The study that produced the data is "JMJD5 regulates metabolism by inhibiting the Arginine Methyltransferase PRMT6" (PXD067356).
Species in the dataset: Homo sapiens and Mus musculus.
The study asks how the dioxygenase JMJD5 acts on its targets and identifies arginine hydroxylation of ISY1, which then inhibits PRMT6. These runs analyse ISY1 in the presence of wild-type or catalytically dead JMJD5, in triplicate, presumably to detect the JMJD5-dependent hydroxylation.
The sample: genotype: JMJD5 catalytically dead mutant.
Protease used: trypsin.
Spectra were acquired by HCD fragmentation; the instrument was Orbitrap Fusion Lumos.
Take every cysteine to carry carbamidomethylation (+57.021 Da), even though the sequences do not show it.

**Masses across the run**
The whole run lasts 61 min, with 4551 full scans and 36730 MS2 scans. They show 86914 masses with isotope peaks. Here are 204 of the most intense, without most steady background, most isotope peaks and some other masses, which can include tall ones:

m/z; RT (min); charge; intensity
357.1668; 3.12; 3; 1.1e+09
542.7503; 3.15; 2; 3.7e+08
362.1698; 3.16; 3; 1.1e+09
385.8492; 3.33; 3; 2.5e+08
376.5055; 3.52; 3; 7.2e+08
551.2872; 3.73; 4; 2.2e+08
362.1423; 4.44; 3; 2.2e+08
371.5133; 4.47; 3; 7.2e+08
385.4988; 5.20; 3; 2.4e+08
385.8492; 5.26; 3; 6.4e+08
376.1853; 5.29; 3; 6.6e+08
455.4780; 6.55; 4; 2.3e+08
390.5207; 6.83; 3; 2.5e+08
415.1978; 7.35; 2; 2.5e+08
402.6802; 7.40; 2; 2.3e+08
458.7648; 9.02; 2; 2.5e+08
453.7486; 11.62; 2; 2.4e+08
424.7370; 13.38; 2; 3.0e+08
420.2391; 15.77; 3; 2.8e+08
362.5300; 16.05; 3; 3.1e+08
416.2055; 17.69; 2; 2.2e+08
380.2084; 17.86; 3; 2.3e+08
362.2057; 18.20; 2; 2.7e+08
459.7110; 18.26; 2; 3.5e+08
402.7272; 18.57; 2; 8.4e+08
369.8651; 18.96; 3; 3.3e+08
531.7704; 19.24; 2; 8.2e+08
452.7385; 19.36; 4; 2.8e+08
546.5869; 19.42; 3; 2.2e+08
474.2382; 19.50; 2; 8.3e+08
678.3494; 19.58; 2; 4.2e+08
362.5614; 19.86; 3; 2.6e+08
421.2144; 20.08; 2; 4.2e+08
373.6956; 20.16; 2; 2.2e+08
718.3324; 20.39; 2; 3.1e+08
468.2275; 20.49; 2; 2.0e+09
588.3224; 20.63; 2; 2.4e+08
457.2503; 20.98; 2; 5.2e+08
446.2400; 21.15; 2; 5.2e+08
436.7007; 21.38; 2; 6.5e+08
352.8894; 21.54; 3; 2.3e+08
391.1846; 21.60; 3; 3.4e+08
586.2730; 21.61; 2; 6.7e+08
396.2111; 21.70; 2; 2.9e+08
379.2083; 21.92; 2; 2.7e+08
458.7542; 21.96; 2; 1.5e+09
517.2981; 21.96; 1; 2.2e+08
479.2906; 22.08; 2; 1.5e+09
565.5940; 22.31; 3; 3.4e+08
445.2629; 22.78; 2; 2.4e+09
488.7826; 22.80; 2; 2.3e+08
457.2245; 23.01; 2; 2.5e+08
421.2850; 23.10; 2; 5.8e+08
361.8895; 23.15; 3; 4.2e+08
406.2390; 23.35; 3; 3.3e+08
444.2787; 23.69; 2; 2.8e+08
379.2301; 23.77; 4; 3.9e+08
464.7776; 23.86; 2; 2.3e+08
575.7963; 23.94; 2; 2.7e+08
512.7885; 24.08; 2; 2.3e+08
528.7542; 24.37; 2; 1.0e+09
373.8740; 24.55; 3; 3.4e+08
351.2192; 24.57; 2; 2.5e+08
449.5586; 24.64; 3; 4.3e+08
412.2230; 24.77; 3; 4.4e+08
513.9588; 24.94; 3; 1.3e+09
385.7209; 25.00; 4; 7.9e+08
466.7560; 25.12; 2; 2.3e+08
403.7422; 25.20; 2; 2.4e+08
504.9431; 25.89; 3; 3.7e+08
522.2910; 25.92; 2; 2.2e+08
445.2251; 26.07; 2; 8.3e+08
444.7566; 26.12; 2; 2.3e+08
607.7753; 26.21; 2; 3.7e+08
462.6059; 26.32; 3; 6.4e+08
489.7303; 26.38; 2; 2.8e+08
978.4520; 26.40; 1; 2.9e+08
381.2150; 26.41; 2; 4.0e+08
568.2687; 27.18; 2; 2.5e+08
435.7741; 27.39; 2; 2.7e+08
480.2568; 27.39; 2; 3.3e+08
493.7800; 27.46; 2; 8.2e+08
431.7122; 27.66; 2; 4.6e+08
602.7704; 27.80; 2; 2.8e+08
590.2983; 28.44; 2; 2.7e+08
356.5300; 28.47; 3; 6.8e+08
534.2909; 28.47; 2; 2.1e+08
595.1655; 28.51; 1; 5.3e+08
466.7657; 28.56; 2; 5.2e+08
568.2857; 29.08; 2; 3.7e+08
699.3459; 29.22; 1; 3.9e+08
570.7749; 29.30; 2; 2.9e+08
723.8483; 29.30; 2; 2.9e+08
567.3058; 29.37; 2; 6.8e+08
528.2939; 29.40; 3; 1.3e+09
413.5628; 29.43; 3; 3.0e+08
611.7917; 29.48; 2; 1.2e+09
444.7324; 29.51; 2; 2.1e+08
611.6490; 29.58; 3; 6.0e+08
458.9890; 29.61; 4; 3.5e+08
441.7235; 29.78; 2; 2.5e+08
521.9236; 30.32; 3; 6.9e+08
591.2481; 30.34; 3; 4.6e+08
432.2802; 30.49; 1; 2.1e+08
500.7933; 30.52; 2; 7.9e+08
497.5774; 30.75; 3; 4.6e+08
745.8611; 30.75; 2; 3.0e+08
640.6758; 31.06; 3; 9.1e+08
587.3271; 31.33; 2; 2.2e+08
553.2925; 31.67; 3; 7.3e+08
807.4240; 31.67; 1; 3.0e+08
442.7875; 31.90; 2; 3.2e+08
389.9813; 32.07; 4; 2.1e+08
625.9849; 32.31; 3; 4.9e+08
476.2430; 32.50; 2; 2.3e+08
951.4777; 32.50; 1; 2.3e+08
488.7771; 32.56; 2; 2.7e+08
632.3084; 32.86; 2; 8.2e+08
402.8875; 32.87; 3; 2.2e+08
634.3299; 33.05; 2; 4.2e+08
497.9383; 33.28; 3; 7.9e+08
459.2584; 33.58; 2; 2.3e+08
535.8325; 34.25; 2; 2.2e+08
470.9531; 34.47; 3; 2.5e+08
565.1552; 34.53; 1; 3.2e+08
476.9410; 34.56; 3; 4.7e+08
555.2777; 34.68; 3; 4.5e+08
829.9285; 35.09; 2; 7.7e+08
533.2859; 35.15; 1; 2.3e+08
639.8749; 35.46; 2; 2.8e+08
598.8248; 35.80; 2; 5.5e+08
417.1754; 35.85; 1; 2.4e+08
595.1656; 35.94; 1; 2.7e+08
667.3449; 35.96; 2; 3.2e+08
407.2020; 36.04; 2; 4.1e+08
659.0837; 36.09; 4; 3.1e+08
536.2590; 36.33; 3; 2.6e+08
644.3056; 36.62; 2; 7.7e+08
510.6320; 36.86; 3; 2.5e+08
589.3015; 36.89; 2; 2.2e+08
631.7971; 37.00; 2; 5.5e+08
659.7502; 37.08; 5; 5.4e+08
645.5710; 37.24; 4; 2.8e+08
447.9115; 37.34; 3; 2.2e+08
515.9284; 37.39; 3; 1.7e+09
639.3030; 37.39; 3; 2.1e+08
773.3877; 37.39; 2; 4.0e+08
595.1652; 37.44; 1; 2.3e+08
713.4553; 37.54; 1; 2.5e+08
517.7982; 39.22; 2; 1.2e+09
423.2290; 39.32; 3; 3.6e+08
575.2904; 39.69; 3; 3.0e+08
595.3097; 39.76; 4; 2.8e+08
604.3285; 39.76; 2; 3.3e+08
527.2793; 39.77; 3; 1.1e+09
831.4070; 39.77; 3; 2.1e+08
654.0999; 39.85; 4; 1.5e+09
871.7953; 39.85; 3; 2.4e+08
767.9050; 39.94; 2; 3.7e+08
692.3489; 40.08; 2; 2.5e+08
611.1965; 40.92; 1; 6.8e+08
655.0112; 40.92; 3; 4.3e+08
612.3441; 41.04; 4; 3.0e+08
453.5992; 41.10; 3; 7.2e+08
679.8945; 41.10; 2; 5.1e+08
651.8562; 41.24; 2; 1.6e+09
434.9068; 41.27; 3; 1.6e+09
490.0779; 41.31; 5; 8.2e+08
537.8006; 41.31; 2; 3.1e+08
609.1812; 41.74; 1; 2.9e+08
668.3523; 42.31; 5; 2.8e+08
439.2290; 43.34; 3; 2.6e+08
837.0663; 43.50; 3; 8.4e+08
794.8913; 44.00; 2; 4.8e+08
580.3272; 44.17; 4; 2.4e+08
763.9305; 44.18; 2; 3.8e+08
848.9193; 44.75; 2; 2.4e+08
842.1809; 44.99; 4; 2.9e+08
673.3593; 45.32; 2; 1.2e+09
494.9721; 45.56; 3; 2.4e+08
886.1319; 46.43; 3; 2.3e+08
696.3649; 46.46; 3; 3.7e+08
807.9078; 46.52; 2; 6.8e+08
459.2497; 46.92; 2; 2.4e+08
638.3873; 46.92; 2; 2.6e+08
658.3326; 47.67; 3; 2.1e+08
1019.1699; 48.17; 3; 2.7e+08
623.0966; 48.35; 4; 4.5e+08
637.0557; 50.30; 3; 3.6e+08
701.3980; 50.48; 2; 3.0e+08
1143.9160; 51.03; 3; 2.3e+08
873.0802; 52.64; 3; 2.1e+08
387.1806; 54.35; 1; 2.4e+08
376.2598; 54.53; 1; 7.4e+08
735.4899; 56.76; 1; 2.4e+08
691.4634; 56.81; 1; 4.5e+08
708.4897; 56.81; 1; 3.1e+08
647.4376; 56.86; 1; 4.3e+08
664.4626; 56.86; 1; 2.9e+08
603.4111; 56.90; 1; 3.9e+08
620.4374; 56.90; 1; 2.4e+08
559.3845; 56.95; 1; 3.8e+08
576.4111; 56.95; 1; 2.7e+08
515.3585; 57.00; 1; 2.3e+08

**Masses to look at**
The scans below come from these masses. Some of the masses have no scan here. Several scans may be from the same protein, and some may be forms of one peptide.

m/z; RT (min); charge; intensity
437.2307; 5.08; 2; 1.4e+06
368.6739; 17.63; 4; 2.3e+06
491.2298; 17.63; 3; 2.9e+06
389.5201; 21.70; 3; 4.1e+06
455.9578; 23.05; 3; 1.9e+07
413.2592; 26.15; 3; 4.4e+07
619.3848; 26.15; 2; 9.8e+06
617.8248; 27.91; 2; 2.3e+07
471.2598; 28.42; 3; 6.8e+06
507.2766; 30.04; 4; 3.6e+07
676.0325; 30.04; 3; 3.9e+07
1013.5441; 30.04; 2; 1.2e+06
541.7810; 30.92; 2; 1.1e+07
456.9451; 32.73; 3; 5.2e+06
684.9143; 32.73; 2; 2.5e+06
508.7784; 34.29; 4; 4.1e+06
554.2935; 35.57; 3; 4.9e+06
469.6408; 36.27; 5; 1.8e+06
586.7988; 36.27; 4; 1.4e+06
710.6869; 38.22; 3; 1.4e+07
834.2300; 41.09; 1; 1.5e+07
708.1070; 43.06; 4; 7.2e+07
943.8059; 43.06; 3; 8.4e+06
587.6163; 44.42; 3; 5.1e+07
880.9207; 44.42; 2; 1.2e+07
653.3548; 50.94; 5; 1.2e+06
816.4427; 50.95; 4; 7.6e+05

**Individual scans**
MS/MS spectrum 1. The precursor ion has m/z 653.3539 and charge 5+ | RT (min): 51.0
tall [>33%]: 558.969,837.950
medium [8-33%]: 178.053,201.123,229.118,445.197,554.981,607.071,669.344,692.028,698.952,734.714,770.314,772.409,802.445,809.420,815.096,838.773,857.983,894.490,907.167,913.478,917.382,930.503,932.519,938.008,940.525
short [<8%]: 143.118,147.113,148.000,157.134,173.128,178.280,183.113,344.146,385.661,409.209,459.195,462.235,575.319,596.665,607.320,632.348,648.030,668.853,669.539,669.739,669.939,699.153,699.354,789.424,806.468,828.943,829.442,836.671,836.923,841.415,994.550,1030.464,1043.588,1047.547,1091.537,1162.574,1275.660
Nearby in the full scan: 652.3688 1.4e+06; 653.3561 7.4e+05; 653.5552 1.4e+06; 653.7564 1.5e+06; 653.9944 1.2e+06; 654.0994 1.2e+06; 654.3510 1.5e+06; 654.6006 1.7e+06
Candidate peptides:
- LDDTVYLRDIALSLPQLPRELPSSHTNAK [0.90]
Protein: FAST kinase domain-containing protein 2, mitochondrial (FASTKD2, Q9NYY8)
Peak annotations: y1 (147.113), a2 (201.123), b2 (229.118), b3 (344.146), b4 (445.197), y15³⁺ (558.969), y16³⁺ (596.665), y12²⁺ (668.853), y14²⁺ (789.424), y15-H2O²⁺ (828.943), y15-NH3²⁺ (829.442), y15²⁺ (837.950), y8 (841.415), y16²⁺ (894.490), y24³⁺ (907.167), y17²⁺ (938.008), y18²⁺ (994.550), b9 (1091.537), b11 (1275.660)

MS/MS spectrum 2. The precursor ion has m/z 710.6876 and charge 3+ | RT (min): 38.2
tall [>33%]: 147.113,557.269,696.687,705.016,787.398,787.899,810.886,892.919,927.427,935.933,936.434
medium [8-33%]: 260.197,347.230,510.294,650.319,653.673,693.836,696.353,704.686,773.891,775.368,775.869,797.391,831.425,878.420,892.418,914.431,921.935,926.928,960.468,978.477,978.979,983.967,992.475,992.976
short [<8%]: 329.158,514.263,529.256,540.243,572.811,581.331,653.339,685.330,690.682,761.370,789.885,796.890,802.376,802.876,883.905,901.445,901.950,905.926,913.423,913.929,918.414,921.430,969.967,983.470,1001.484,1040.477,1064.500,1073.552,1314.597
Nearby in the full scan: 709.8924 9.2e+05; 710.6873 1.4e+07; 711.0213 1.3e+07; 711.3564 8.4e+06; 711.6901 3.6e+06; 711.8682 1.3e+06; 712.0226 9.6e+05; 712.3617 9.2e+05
Candidate peptides:
- [+43.0058]-ERIDTRNELESYAYSLK [0.80]
Protein: Endoplasmic reticulum chaperone BiP (HSPA5, P11021), if the peptide is right
Peak annotations: y1 (147.113), y2 (260.197), b2 (329.158), y3 (347.230), y4 (510.294), b8²⁺ (529.256), b4-NH3 (540.243), b4 (557.269), y5 (581.331), b10²⁺ (650.319), y16³⁺ (653.339), y16³⁺ iso1 (653.673), b11²⁺ (693.836), precursor-H2O³⁺ (704.686), precursor-NH3³⁺ (705.016), b12²⁺ (775.368), b12²⁺ iso1 (775.869), y13²⁺ (787.398), y13²⁺ iso1 (787.899), b6-NH3 (797.391), b13-NH3²⁺ (802.376), b13-NH3²⁺ iso1 (802.876), b13²⁺ (810.886), y7 (831.425), b14-NH3²⁺ (883.905), b14²⁺ (892.418), b14²⁺ iso1 (892.919), y15²⁺ (901.445), y15²⁺ iso1 (901.950), b15-H2O²⁺ (926.928), b15-NH3²⁺ (927.427), b15²⁺ (935.933), b15²⁺ iso1 (936.434), y8 (960.468), b16-H2O²⁺ (983.470), b16-NH3²⁺ (983.967), b16²⁺ (992.475), b16²⁺ iso1 (992.976), b8-NH3 (1040.477), y9 (1073.552)

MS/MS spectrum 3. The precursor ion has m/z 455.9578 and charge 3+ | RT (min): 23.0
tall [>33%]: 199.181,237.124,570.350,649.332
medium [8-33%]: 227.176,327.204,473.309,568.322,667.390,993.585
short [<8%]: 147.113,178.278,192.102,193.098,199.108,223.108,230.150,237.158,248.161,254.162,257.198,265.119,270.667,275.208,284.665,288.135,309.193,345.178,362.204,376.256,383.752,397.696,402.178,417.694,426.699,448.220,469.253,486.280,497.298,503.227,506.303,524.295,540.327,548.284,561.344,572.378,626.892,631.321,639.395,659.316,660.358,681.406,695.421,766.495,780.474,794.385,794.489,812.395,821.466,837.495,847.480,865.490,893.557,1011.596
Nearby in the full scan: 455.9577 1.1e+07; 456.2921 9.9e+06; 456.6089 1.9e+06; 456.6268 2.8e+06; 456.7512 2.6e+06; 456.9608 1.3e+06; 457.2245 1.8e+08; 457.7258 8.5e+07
Candidate peptides:
- LIPRNTVVPTKK [0.99]
Protein: Endoplasmic reticulum chaperone BiP (HSPA5, P11021)
Peak annotations: y1 (147.113), internal PT (199.108), a2 (199.181), b2 (227.176), internal TK (230.150), y4²⁺ (237.158), internal PR (254.162), y2-H2O (257.198), y2 (275.208), internal PTK-H2O (309.193), internal PTK (327.204), y3 (376.256), internal PRNT (469.253), y4 (473.309), y10-H2O²⁺ (561.344), internal PRNTV (568.322), y10²⁺ (570.350), y5 (572.378), y11²⁺ (626.892), internal PRNTVV (667.390), b6 (695.421), a7 (766.495), b7 (794.489), b8 (893.557)

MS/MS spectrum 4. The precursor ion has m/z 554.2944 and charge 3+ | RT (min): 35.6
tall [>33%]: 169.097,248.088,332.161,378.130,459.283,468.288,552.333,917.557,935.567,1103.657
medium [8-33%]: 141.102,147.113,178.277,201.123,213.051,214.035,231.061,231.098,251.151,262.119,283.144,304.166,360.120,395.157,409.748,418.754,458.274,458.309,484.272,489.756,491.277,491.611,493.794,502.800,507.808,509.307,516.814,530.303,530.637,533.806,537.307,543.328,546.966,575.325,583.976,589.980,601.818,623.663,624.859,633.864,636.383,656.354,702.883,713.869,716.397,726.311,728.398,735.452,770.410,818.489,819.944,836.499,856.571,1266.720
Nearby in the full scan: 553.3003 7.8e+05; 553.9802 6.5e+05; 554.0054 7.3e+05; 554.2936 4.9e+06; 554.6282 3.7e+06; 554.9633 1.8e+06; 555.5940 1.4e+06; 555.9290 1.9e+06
Candidate peptides:
- KVTHAVVTVPAYFND [0.99]
Protein: Endoplasmic reticulum chaperone BiP (HSPA5, P11021)
Peak annotations: internal PA-CO (141.102), internal PA (169.097), internal VT (201.123), y2-NH3 (231.061), y2 (248.088), internal FN (262.119), internal PAY (332.161), y3-NH3 (378.130), y3 (395.157), b8-H2O²⁺ (409.748), b8²⁺ (418.754), b9-H2O²⁺ (459.283), b9²⁺ (468.288), b10-H2O²⁺ (507.808), b10²⁺ (516.814), b11-H2O²⁺ (543.328), b11²⁺ (552.333), b12-H2O²⁺ (624.859), b12²⁺ (633.864), b6 (636.383), y6 (726.311), b7 (735.452), b8-H2O (818.489), b8 (836.499), b9-H2O (917.557), b9 (935.567), b11 (1103.657), b12 (1266.720)

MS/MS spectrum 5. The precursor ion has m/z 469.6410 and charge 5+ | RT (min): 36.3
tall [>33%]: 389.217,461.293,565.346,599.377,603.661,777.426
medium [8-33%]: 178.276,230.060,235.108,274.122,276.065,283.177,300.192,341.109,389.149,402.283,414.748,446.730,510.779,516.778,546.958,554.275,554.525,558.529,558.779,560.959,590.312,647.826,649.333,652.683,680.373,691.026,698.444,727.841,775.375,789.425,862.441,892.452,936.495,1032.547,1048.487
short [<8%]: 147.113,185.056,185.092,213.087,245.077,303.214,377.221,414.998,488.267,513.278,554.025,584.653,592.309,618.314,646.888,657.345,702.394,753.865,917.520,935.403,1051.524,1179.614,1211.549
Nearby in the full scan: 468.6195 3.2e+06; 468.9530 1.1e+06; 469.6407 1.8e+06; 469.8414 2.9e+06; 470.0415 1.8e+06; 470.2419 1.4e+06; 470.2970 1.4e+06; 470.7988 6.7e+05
Candidate peptides:
- ICDFGLARDIYKDPDYVRK [0.99]
Protein: Vascular endothelial growth factor receptor 3 (FLT4, P35916) (or a close relative)
Peak annotations: y1 (147.113), internal DP-CO (185.092), internal DP (213.087), b2 (274.122), internal CD (276.065), y4²⁺ (283.177), y2 (303.214), b3 (389.149), y6²⁺ (389.217), y3 (402.283), y7²⁺ (446.730), y8²⁺ (510.779), y13³⁺ (546.958), y4 (565.346), y14³⁺ (584.653), y9²⁺ (592.309), y15³⁺ (603.661), y16³⁺ (652.683), y5 (680.373), y17³⁺ (691.026), b13-H2O²⁺ (775.375), y6 (777.426), y7 (892.452), b9 (1048.487)

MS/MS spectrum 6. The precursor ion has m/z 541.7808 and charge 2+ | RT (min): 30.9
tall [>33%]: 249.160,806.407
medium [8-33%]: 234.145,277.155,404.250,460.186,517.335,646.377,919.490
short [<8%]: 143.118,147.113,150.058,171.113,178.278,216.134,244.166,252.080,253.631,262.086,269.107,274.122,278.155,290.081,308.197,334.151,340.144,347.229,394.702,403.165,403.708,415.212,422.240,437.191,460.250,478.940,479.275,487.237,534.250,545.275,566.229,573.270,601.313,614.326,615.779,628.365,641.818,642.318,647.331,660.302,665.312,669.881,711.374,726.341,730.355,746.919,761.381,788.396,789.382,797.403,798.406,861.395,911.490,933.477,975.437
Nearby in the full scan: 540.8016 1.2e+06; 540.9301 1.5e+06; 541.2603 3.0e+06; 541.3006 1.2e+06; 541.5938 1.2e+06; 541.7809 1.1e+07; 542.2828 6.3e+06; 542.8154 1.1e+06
Candidate peptides:
- YICELGISK [0.99]
Protein: DNA-directed RNA polymerase III subunit RPC6 (POLR3F, Q9H1D9)
Peak annotations: internal LG-CO (143.118), y1 (147.113), internal LG (171.113), y2-H2O (216.134), y2 (234.145), a2 (249.160), internal CE-CO (262.086), internal IC (274.122), b2 (277.155), internal CE (290.081), y3 (347.229), y7-H2O²⁺ (394.702), internal ICE (403.165), y7²⁺ (403.708), y4 (404.250), internal CELG (460.186), y8²⁺ (460.250), y5 (517.335), b4 (566.229), y6-H2O (628.365), y6 (646.377), y7-H2O (788.396), y7-NH3 (789.382), y7 (806.407), y8 (919.490)
Further peaks fit a co-eluting peptide: MHAPPINMESVHMK, 3+, precursor 541.26. Ions: b2 (269.107), y2 (278.155), b3 (340.144), y3 (415.212), b5 (534.250), y5 (601.313), b6 (647.331), y6 (730.355), b7 (761.381), y7 (861.395), y8 (975.437)

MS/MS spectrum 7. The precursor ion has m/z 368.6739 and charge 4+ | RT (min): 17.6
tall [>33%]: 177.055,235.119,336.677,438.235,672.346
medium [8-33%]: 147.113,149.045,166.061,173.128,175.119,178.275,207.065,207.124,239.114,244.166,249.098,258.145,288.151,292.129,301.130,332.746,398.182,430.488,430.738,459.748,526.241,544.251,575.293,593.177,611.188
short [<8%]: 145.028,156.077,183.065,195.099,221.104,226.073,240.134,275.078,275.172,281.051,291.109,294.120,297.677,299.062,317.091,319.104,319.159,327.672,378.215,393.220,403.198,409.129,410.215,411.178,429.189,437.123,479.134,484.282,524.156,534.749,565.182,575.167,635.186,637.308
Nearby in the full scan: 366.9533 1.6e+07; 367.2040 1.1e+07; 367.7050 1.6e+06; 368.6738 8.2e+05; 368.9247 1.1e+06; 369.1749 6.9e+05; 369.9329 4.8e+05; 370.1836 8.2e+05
Candidate peptides:
- NTHCSSLPHYQK [0.99]
Protein: Matrin-3 (MATR3, P43243)
Peak annotations: y1 (147.113), y2-NH3 (258.145), y2 (275.172), y4²⁺ (288.151), y5²⁺ (336.677), y6²⁺ (393.220), internal PHY (398.182), internal HYQ (429.189), y3 (438.235), internal PHYQ (526.241), y4 (575.293), y5 (672.346)

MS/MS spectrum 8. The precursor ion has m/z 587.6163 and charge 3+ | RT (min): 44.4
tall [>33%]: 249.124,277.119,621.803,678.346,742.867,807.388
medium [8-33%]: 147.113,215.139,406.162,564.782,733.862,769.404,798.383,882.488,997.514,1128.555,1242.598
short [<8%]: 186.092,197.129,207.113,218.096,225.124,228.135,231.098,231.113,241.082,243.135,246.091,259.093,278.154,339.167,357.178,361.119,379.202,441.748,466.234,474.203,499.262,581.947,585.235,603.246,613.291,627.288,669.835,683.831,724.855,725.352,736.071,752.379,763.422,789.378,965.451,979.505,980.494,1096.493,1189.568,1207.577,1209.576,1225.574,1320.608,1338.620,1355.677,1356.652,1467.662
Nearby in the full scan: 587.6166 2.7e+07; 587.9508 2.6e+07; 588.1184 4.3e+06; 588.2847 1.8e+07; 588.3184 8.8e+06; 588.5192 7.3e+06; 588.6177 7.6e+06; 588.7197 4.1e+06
Candidate peptides:
- FEELNMDLFRSTMK [0.99]
Protein: Endoplasmic reticulum chaperone BiP (HSPA5, P11021)
Peak annotations: y1 (147.113), internal EL-CO (215.139), internal NM-CO (218.096), internal EL-H2O (225.124), internal LN (228.135), internal EE-CO (231.098), internal EE-H2O (241.082), internal EL (243.135), internal NM (246.091), a2 (249.124), internal EE (259.093), b2 (277.119), y2 (278.154), internal ELN-H2O (339.167), internal ELN (357.178), internal NMD (361.119), y3 (379.202), b3 (406.162), y7²⁺ (441.748), y4 (466.234), internal LNMD (474.203), y8²⁺ (499.262), y9²⁺ (564.782), precursor-NH3³⁺ (581.947), y10-NH3²⁺ (613.291), y10²⁺ (621.803), y11-NH3²⁺ (669.835), y11²⁺ (678.346), y12-H2O²⁺ (733.862), y12²⁺ (742.867), y6-NH3 (752.379), y6 (769.404), y13-H2O²⁺ (798.383), y13²⁺ (807.388), y7 (882.488), y8-H2O (979.505), y8-NH3 (980.494), y8 (997.514), y9 (1128.555), y10-NH3 (1225.574), y10 (1242.598), y11 (1355.677)

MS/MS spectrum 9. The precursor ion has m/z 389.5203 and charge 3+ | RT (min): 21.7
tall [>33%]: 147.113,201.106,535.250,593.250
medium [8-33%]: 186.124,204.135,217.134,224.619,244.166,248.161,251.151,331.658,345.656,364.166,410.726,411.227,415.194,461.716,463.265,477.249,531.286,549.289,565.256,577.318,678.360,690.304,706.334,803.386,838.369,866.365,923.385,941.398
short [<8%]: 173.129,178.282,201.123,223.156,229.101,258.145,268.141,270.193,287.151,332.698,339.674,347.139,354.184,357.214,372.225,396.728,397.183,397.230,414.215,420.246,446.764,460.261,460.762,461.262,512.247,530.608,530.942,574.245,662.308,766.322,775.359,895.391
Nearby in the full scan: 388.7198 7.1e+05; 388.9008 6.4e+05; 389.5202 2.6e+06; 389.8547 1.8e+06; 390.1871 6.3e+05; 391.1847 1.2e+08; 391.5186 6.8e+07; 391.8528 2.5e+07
Candidate peptides:
- PFRCEICGK [0.99]
Protein: Zinc finger and BTB domain-containing protein 34 (ZBTB34, Q8NCN2)
Peak annotations: y1 (147.113), y2-H2O (186.124), y2 (204.135), a2 (217.134), b5²⁺ (345.656), y3-NH3 (347.139), y3 (364.166), y7²⁺ (461.716), y4 (477.249), y8²⁺ (535.250), internal FRCE (593.250), a5 (662.308), b5 (690.304), y6 (766.322), b6 (803.386)

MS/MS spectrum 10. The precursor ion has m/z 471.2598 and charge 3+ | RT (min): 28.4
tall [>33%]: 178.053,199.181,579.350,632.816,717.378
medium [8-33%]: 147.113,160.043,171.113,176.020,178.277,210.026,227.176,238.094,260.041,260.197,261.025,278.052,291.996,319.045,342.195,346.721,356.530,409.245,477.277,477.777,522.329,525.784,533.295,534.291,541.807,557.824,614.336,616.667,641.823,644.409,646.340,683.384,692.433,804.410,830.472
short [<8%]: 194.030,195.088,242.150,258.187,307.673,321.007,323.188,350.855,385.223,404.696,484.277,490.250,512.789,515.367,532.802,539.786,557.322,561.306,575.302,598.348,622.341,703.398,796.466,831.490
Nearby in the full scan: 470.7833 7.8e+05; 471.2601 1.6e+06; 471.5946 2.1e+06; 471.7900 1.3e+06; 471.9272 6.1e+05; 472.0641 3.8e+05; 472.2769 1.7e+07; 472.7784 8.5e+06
Candidate peptides:
- ESLQNLLHSSRK [0.90]
Protein: Protein FAM91A1 (FAM91A1, Q658Y4)
Peak annotations: y1 (147.113), y5²⁺ (307.673), y4 (477.277), y8²⁺ (477.777), y9-H2O²⁺ (532.802), y9-NH3²⁺ (533.295), y9²⁺ (541.807), y10²⁺ (598.348), y5 (614.336)

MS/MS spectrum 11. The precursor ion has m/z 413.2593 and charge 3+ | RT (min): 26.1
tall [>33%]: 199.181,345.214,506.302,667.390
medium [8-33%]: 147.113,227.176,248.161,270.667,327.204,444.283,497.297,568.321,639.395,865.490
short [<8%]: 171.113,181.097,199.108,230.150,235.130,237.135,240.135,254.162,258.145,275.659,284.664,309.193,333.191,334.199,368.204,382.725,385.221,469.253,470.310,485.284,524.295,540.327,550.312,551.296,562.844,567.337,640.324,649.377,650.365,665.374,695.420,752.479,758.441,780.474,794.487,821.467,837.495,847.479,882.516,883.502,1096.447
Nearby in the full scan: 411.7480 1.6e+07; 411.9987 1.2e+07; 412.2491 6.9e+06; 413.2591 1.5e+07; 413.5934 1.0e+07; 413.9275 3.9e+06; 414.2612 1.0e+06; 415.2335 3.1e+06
Relative to scan 3, this peptide measures about 128.10 Da lighter. Shared peaks include that scan's b2, b6, b7 and y1. Shifted by that mass, divided by the ion's charge: that scan's y3 to 248.161 (y2 here), y4 to 345.214 (y3 here), y5 to 444.283 (y4 here), y10²⁺ to 506.302 (y9²⁺ here), y11²⁺ to 562.844 (y10²⁺ here).
Candidate peptides:
- LIPRNTVVPTK [0.99]
Protein: Endoplasmic reticulum chaperone BiP (HSPA5, P11021)
Peak annotations: y1 (147.113), internal PT-CO (171.113), internal PT-H2O (181.097), internal PT (199.108), a2 (199.181), b2 (227.176), y2-H2O (230.150), y2 (248.161), internal PR (254.162), y3-H2O (327.204), y3 (345.214), internal PRN (368.204), y4 (444.283), internal PRNT (469.253), y9-H2O²⁺ (497.297), y9²⁺ (506.302), y10²⁺ (562.844), internal PRNTV (568.321), internal PRNTVV (667.390), b6 (695.420), y7 (758.441), b7 (794.487)

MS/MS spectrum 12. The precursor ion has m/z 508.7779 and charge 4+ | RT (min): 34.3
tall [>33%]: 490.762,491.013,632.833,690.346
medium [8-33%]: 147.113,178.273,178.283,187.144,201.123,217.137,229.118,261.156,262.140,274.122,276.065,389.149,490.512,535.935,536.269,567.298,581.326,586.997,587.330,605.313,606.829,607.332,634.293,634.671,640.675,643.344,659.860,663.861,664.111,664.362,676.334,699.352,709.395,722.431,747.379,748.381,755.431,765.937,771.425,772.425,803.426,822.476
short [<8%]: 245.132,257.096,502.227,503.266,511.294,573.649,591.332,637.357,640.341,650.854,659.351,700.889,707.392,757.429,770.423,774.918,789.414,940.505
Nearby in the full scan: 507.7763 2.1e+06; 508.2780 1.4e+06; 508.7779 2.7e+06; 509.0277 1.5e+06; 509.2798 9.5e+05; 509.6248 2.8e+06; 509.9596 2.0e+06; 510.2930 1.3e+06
Candidate peptides:
- LCDIIVHIQGQPFRAHK [0.99]
Protein: Zinc finger and BTB domain-containing protein 34 (ZBTB34, Q8NCN2)
Peak annotations: y1 (147.113), b2 (274.122), b3 (389.149), y15³⁺ (586.997), y15³⁺ iso1 (587.330), y10²⁺ (591.332), y16³⁺ (640.341), y16³⁺ iso1 (640.675), y11²⁺ (659.860), y12²⁺ (709.395), y6 (755.431), y13-NH3²⁺ (757.429), y13²⁺ (765.937), y14²⁺ (822.476), y8 (940.505)

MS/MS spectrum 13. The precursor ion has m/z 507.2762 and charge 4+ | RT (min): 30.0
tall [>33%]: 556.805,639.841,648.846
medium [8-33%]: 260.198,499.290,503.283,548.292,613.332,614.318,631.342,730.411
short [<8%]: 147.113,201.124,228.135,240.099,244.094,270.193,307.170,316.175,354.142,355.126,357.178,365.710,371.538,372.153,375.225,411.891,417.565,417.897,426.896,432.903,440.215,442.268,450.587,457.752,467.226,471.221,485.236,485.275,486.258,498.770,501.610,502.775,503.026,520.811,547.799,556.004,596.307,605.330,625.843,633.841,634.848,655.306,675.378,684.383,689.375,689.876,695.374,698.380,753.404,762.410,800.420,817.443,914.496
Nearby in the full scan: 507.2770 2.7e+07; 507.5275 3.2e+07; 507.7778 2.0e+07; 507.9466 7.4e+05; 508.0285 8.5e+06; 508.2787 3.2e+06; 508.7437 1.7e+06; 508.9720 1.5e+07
Candidate peptides:
- RLIGRTWNDPSVQQDIK [0.99]
Protein: Endoplasmic reticulum chaperone BiP (HSPA5, P11021)
Peak annotations: y1 (147.113), internal VQ (228.135), internal QD (244.094), y2 (260.198), b2 (270.193), y5-H2O²⁺ (307.170), y5²⁺ (316.175), internal QDI (357.178), y6²⁺ (365.710), b9³⁺ (371.538), internal QQD (372.153), y3 (375.225), b11³⁺ (432.903), b7²⁺ (442.268), y8²⁺ (457.752), internal VQQD (471.221), internal QQDI (485.236), y4-H2O (485.275), y4-NH3 (486.258), b8²⁺ (499.290), precursor-H2O⁴⁺ (502.775), precursor-NH3⁴⁺ (503.026), y4 (503.283), b9-H2O²⁺ (547.799), b9-NH3²⁺ (548.292), b9²⁺ (556.805), b10²⁺ (605.330), y5-H2O (613.332), y5-NH3 (614.318), y5 (631.342), b11-H2O²⁺ (639.841), b11²⁺ (648.846), internal PSVQQD (655.306), b12-H2O²⁺ (689.375), b12-H2O²⁺ iso1 (689.876), b12²⁺ (698.380), y6 (730.411), b13-H2O²⁺ (753.404), b13²⁺ (762.410), y7-NH3 (800.420), y7 (817.443), y8 (914.496)

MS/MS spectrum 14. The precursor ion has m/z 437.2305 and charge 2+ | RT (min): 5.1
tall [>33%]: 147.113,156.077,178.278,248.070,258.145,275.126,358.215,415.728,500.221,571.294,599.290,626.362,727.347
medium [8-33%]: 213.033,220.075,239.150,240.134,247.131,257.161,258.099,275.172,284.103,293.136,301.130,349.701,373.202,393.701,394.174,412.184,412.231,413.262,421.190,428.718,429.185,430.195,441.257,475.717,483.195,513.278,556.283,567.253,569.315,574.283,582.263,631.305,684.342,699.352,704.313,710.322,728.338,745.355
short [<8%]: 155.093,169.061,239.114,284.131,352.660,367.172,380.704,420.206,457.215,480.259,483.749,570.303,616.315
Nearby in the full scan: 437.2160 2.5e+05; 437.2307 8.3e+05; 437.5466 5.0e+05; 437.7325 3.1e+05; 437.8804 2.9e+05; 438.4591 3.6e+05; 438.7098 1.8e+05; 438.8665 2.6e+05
Candidate peptides:
- [+43.0058]-DNRAVQK [0.85]
Protein: Endoplasmic reticulum chaperone BiP (HSPA5, P11021)
Peak annotations: y1 (147.113), y2-H2O (257.161), y2-NH3 (258.145), y2 (275.172), y6-NH3²⁺ (349.701), y6²⁺ (358.215), precursor-NH3²⁺ (428.718), b3 (429.185), internal NRAV (441.257), b4-NH3 (483.195), b4 (500.221), a5 (571.294), b5-NH3 (582.263), b5 (599.290), a6 (699.352), b6-NH3 (710.322), b6 (727.347)

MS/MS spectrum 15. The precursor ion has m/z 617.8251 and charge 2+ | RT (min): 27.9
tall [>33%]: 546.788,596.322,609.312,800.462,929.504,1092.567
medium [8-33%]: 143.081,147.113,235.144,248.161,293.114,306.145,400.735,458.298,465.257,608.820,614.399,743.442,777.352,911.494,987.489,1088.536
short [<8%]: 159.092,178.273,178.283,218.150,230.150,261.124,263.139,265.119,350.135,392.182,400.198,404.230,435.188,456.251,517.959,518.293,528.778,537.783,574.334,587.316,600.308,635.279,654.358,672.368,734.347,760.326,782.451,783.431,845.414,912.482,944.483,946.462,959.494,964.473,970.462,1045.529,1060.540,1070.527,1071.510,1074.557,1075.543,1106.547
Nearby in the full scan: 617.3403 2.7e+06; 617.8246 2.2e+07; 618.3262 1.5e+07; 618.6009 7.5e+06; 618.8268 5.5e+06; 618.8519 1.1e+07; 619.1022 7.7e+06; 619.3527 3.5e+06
Candidate peptides:
- [+43.0058]-VYEGERPLTK [0.70]
Protein: Endoplasmic reticulum chaperone BiP (HSPA5, P11021), if the peptide is right
Peak annotations: b1 (143.081), y1 (147.113), y2-H2O (230.150), y2 (248.161), internal YE-CO (265.119), internal YE (293.114), b2 (306.145), internal YEG (350.135), y7²⁺ (400.735), b3 (435.188), y8-H2O²⁺ (456.251), y4 (458.298), y8²⁺ (465.257), y9-H2O²⁺ (537.783), y9²⁺ (546.788), precursor-H2O²⁺ (608.820), precursor-NH3²⁺ (609.312), y5 (614.399), y6 (743.442), b6-NH3 (760.326), b6 (777.352), y7-H2O (782.451), y7-NH3 (783.431), y7 (800.462), y8-H2O (911.494), y8-NH3 (912.482), y8 (929.504), a8 (959.494), b8-NH3 (970.462), b8 (987.489), a9 (1060.540), b9-H2O (1070.527), b9-NH3 (1071.510), y9-H2O (1074.557), y9-NH3 (1075.543), b9 (1088.536), y9 (1092.567)

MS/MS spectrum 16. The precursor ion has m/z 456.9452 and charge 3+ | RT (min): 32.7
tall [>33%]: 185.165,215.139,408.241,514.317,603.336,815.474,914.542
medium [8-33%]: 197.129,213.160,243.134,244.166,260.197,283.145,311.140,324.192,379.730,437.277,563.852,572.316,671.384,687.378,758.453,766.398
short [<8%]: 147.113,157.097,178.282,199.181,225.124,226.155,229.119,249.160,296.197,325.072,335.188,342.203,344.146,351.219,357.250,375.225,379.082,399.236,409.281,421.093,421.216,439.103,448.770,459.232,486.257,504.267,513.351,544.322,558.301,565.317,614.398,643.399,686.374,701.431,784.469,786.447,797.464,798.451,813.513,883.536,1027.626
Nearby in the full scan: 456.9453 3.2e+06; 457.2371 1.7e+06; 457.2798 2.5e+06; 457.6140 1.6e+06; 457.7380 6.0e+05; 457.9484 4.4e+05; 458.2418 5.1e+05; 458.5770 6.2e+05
Candidate peptides:
- EIVLVGGSTRIPK [0.99]
Protein: Endoplasmic reticulum chaperone BiP (HSPA5, P11021) (or a close relative)
Peak annotations: y1 (147.113), internal VG (157.097), internal IV-CO (185.165), internal IV (213.160), a2 (215.139), b2-H2O (225.124), y2-H2O (226.155), b2 (243.134), y2 (244.166), b3-H2O (324.192), b3 (342.203), y6²⁺ (351.219), y3 (357.250), y7²⁺ (379.730), y8-H2O²⁺ (399.236), y8²⁺ (408.241), b4-H2O (437.277), y9-H2O²⁺ (448.770), y4 (513.351), y10²⁺ (514.317), y11²⁺ (563.852), y5 (614.398), y6 (701.431), y7 (758.453), y8-H2O (797.464), y8-NH3 (798.451), y8 (815.474), y9 (914.542), y10 (1027.626)

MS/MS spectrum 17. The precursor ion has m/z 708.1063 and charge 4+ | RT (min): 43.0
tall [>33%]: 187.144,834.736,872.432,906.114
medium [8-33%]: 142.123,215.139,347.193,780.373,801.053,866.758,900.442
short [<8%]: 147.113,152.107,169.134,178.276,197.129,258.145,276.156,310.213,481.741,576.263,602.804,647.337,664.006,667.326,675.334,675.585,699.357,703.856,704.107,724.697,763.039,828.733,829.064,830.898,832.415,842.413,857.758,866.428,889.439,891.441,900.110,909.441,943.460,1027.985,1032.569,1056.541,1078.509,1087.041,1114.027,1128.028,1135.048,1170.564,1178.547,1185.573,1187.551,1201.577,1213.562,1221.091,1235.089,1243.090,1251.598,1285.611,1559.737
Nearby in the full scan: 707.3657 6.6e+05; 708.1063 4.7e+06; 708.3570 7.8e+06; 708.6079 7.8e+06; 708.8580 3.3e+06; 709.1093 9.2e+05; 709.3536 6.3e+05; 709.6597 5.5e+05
Candidate peptides:
- ITITNDQNRLTPEEIERMVNDAEK [0.99]
Protein: Endoplasmic reticulum chaperone BiP (HSPA5, P11021)
Peak annotations: y1 (147.113), a2 (187.144), b2-H2O (197.129), b2 (215.139), y2-H2O (258.145), y2 (276.156), b3-H2O (310.213), y3 (347.193), y8²⁺ (481.741), y5 (576.263), y10²⁺ (602.804), y11²⁺ (667.326), y6 (675.334), precursor-NH3⁴⁺ (703.856), precursor-NH3⁴⁺ iso1 (704.107), y18³⁺ (724.697), y19³⁺ (763.039), y13²⁺ (780.373), y20³⁺ (801.053), y14²⁺ (830.898), y21³⁺ (834.736), y22³⁺ (872.432), b8 (900.442), y23³⁺ (906.114), b9 (1056.541), y19-H2O²⁺ (1135.048), y21-NH3²⁺ (1243.090), y21²⁺ (1251.598), y13 (1559.737)

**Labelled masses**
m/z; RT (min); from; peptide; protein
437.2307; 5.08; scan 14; [+43.0058]-DNRAVQK; HSPA5
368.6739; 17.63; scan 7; NTHCSSLPHYQK; MATR3
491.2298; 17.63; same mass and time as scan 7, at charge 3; NTHCSSLPHYQK; MATR3
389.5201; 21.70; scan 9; PFRCEICGK; ZBTB34
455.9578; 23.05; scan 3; LIPRNTVVPTKK; HSPA5
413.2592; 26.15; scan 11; LIPRNTVVPTK; HSPA5
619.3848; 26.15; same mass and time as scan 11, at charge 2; LIPRNTVVPTK; HSPA5
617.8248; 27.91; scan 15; [+43.0058]-VYEGERPLTK (uncertain); HSPA5, if the peptide is right
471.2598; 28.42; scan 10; ESLQNLLHSSRK; FAM91A1
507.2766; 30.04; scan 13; RLIGRTWNDPSVQQDIK; HSPA5
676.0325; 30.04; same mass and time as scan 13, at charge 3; RLIGRTWNDPSVQQDIK; HSPA5
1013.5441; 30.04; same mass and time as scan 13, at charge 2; RLIGRTWNDPSVQQDIK; HSPA5
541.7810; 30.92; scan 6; YICELGISK; POLR3F
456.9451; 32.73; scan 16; EIVLVGGSTRIPK; HSPA5 (or a close relative)
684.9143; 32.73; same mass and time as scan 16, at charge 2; EIVLVGGSTRIPK; HSPA5 (or a close relative)
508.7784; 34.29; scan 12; LCDIIVHIQGQPFRAHK; ZBTB34
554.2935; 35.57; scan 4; KVTHAVVTVPAYFND; HSPA5
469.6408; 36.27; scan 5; ICDFGLARDIYKDPDYVRK; FLT4 (or a close relative)
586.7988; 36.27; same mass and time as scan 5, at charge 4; ICDFGLARDIYKDPDYVRK; FLT4 (or a close relative)
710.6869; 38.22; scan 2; [+43.0058]-ERIDTRNELESYAYSLK (uncertain); HSPA5, if the peptide is right
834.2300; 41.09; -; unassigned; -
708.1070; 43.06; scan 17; ITITNDQNRLTPEEIERMVNDAEK; HSPA5
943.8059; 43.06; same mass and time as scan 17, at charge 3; ITITNDQNRLTPEEIERMVNDAEK; HSPA5
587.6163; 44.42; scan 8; FEELNMDLFRSTMK; HSPA5
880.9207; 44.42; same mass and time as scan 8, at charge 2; FEELNMDLFRSTMK; HSPA5
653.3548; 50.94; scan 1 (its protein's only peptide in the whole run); LDDTVYLRDIALSLPQLPRELPSSHTNAK; FASTKD2 (rests on one peptide)
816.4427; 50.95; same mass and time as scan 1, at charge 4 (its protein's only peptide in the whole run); LDDTVYLRDIALSLPQLPRELPSSHTNAK; FASTKD2 (rests on one peptide)

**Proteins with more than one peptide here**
- Scans 3, 4, 8, 11, 13, 14, 16 and 17: 8 peptides of Endoplasmic reticulum chaperone BiP (HSPA5, P11021). These scans cover residues 97-113, 164-178, 281-287, 327-340, 358-370, 436-447 and 524-547 of its 654 residues. 1 of the peptides could also come from a close relative. Scans 2 and 15 may belong here too.
- Scans 9 and 12: 2 peptides of Zinc finger and BTB domain-containing protein 34 (ZBTB34, Q8NCN2). These scans cover residues 31-47 and 427-435 of its 500 residues.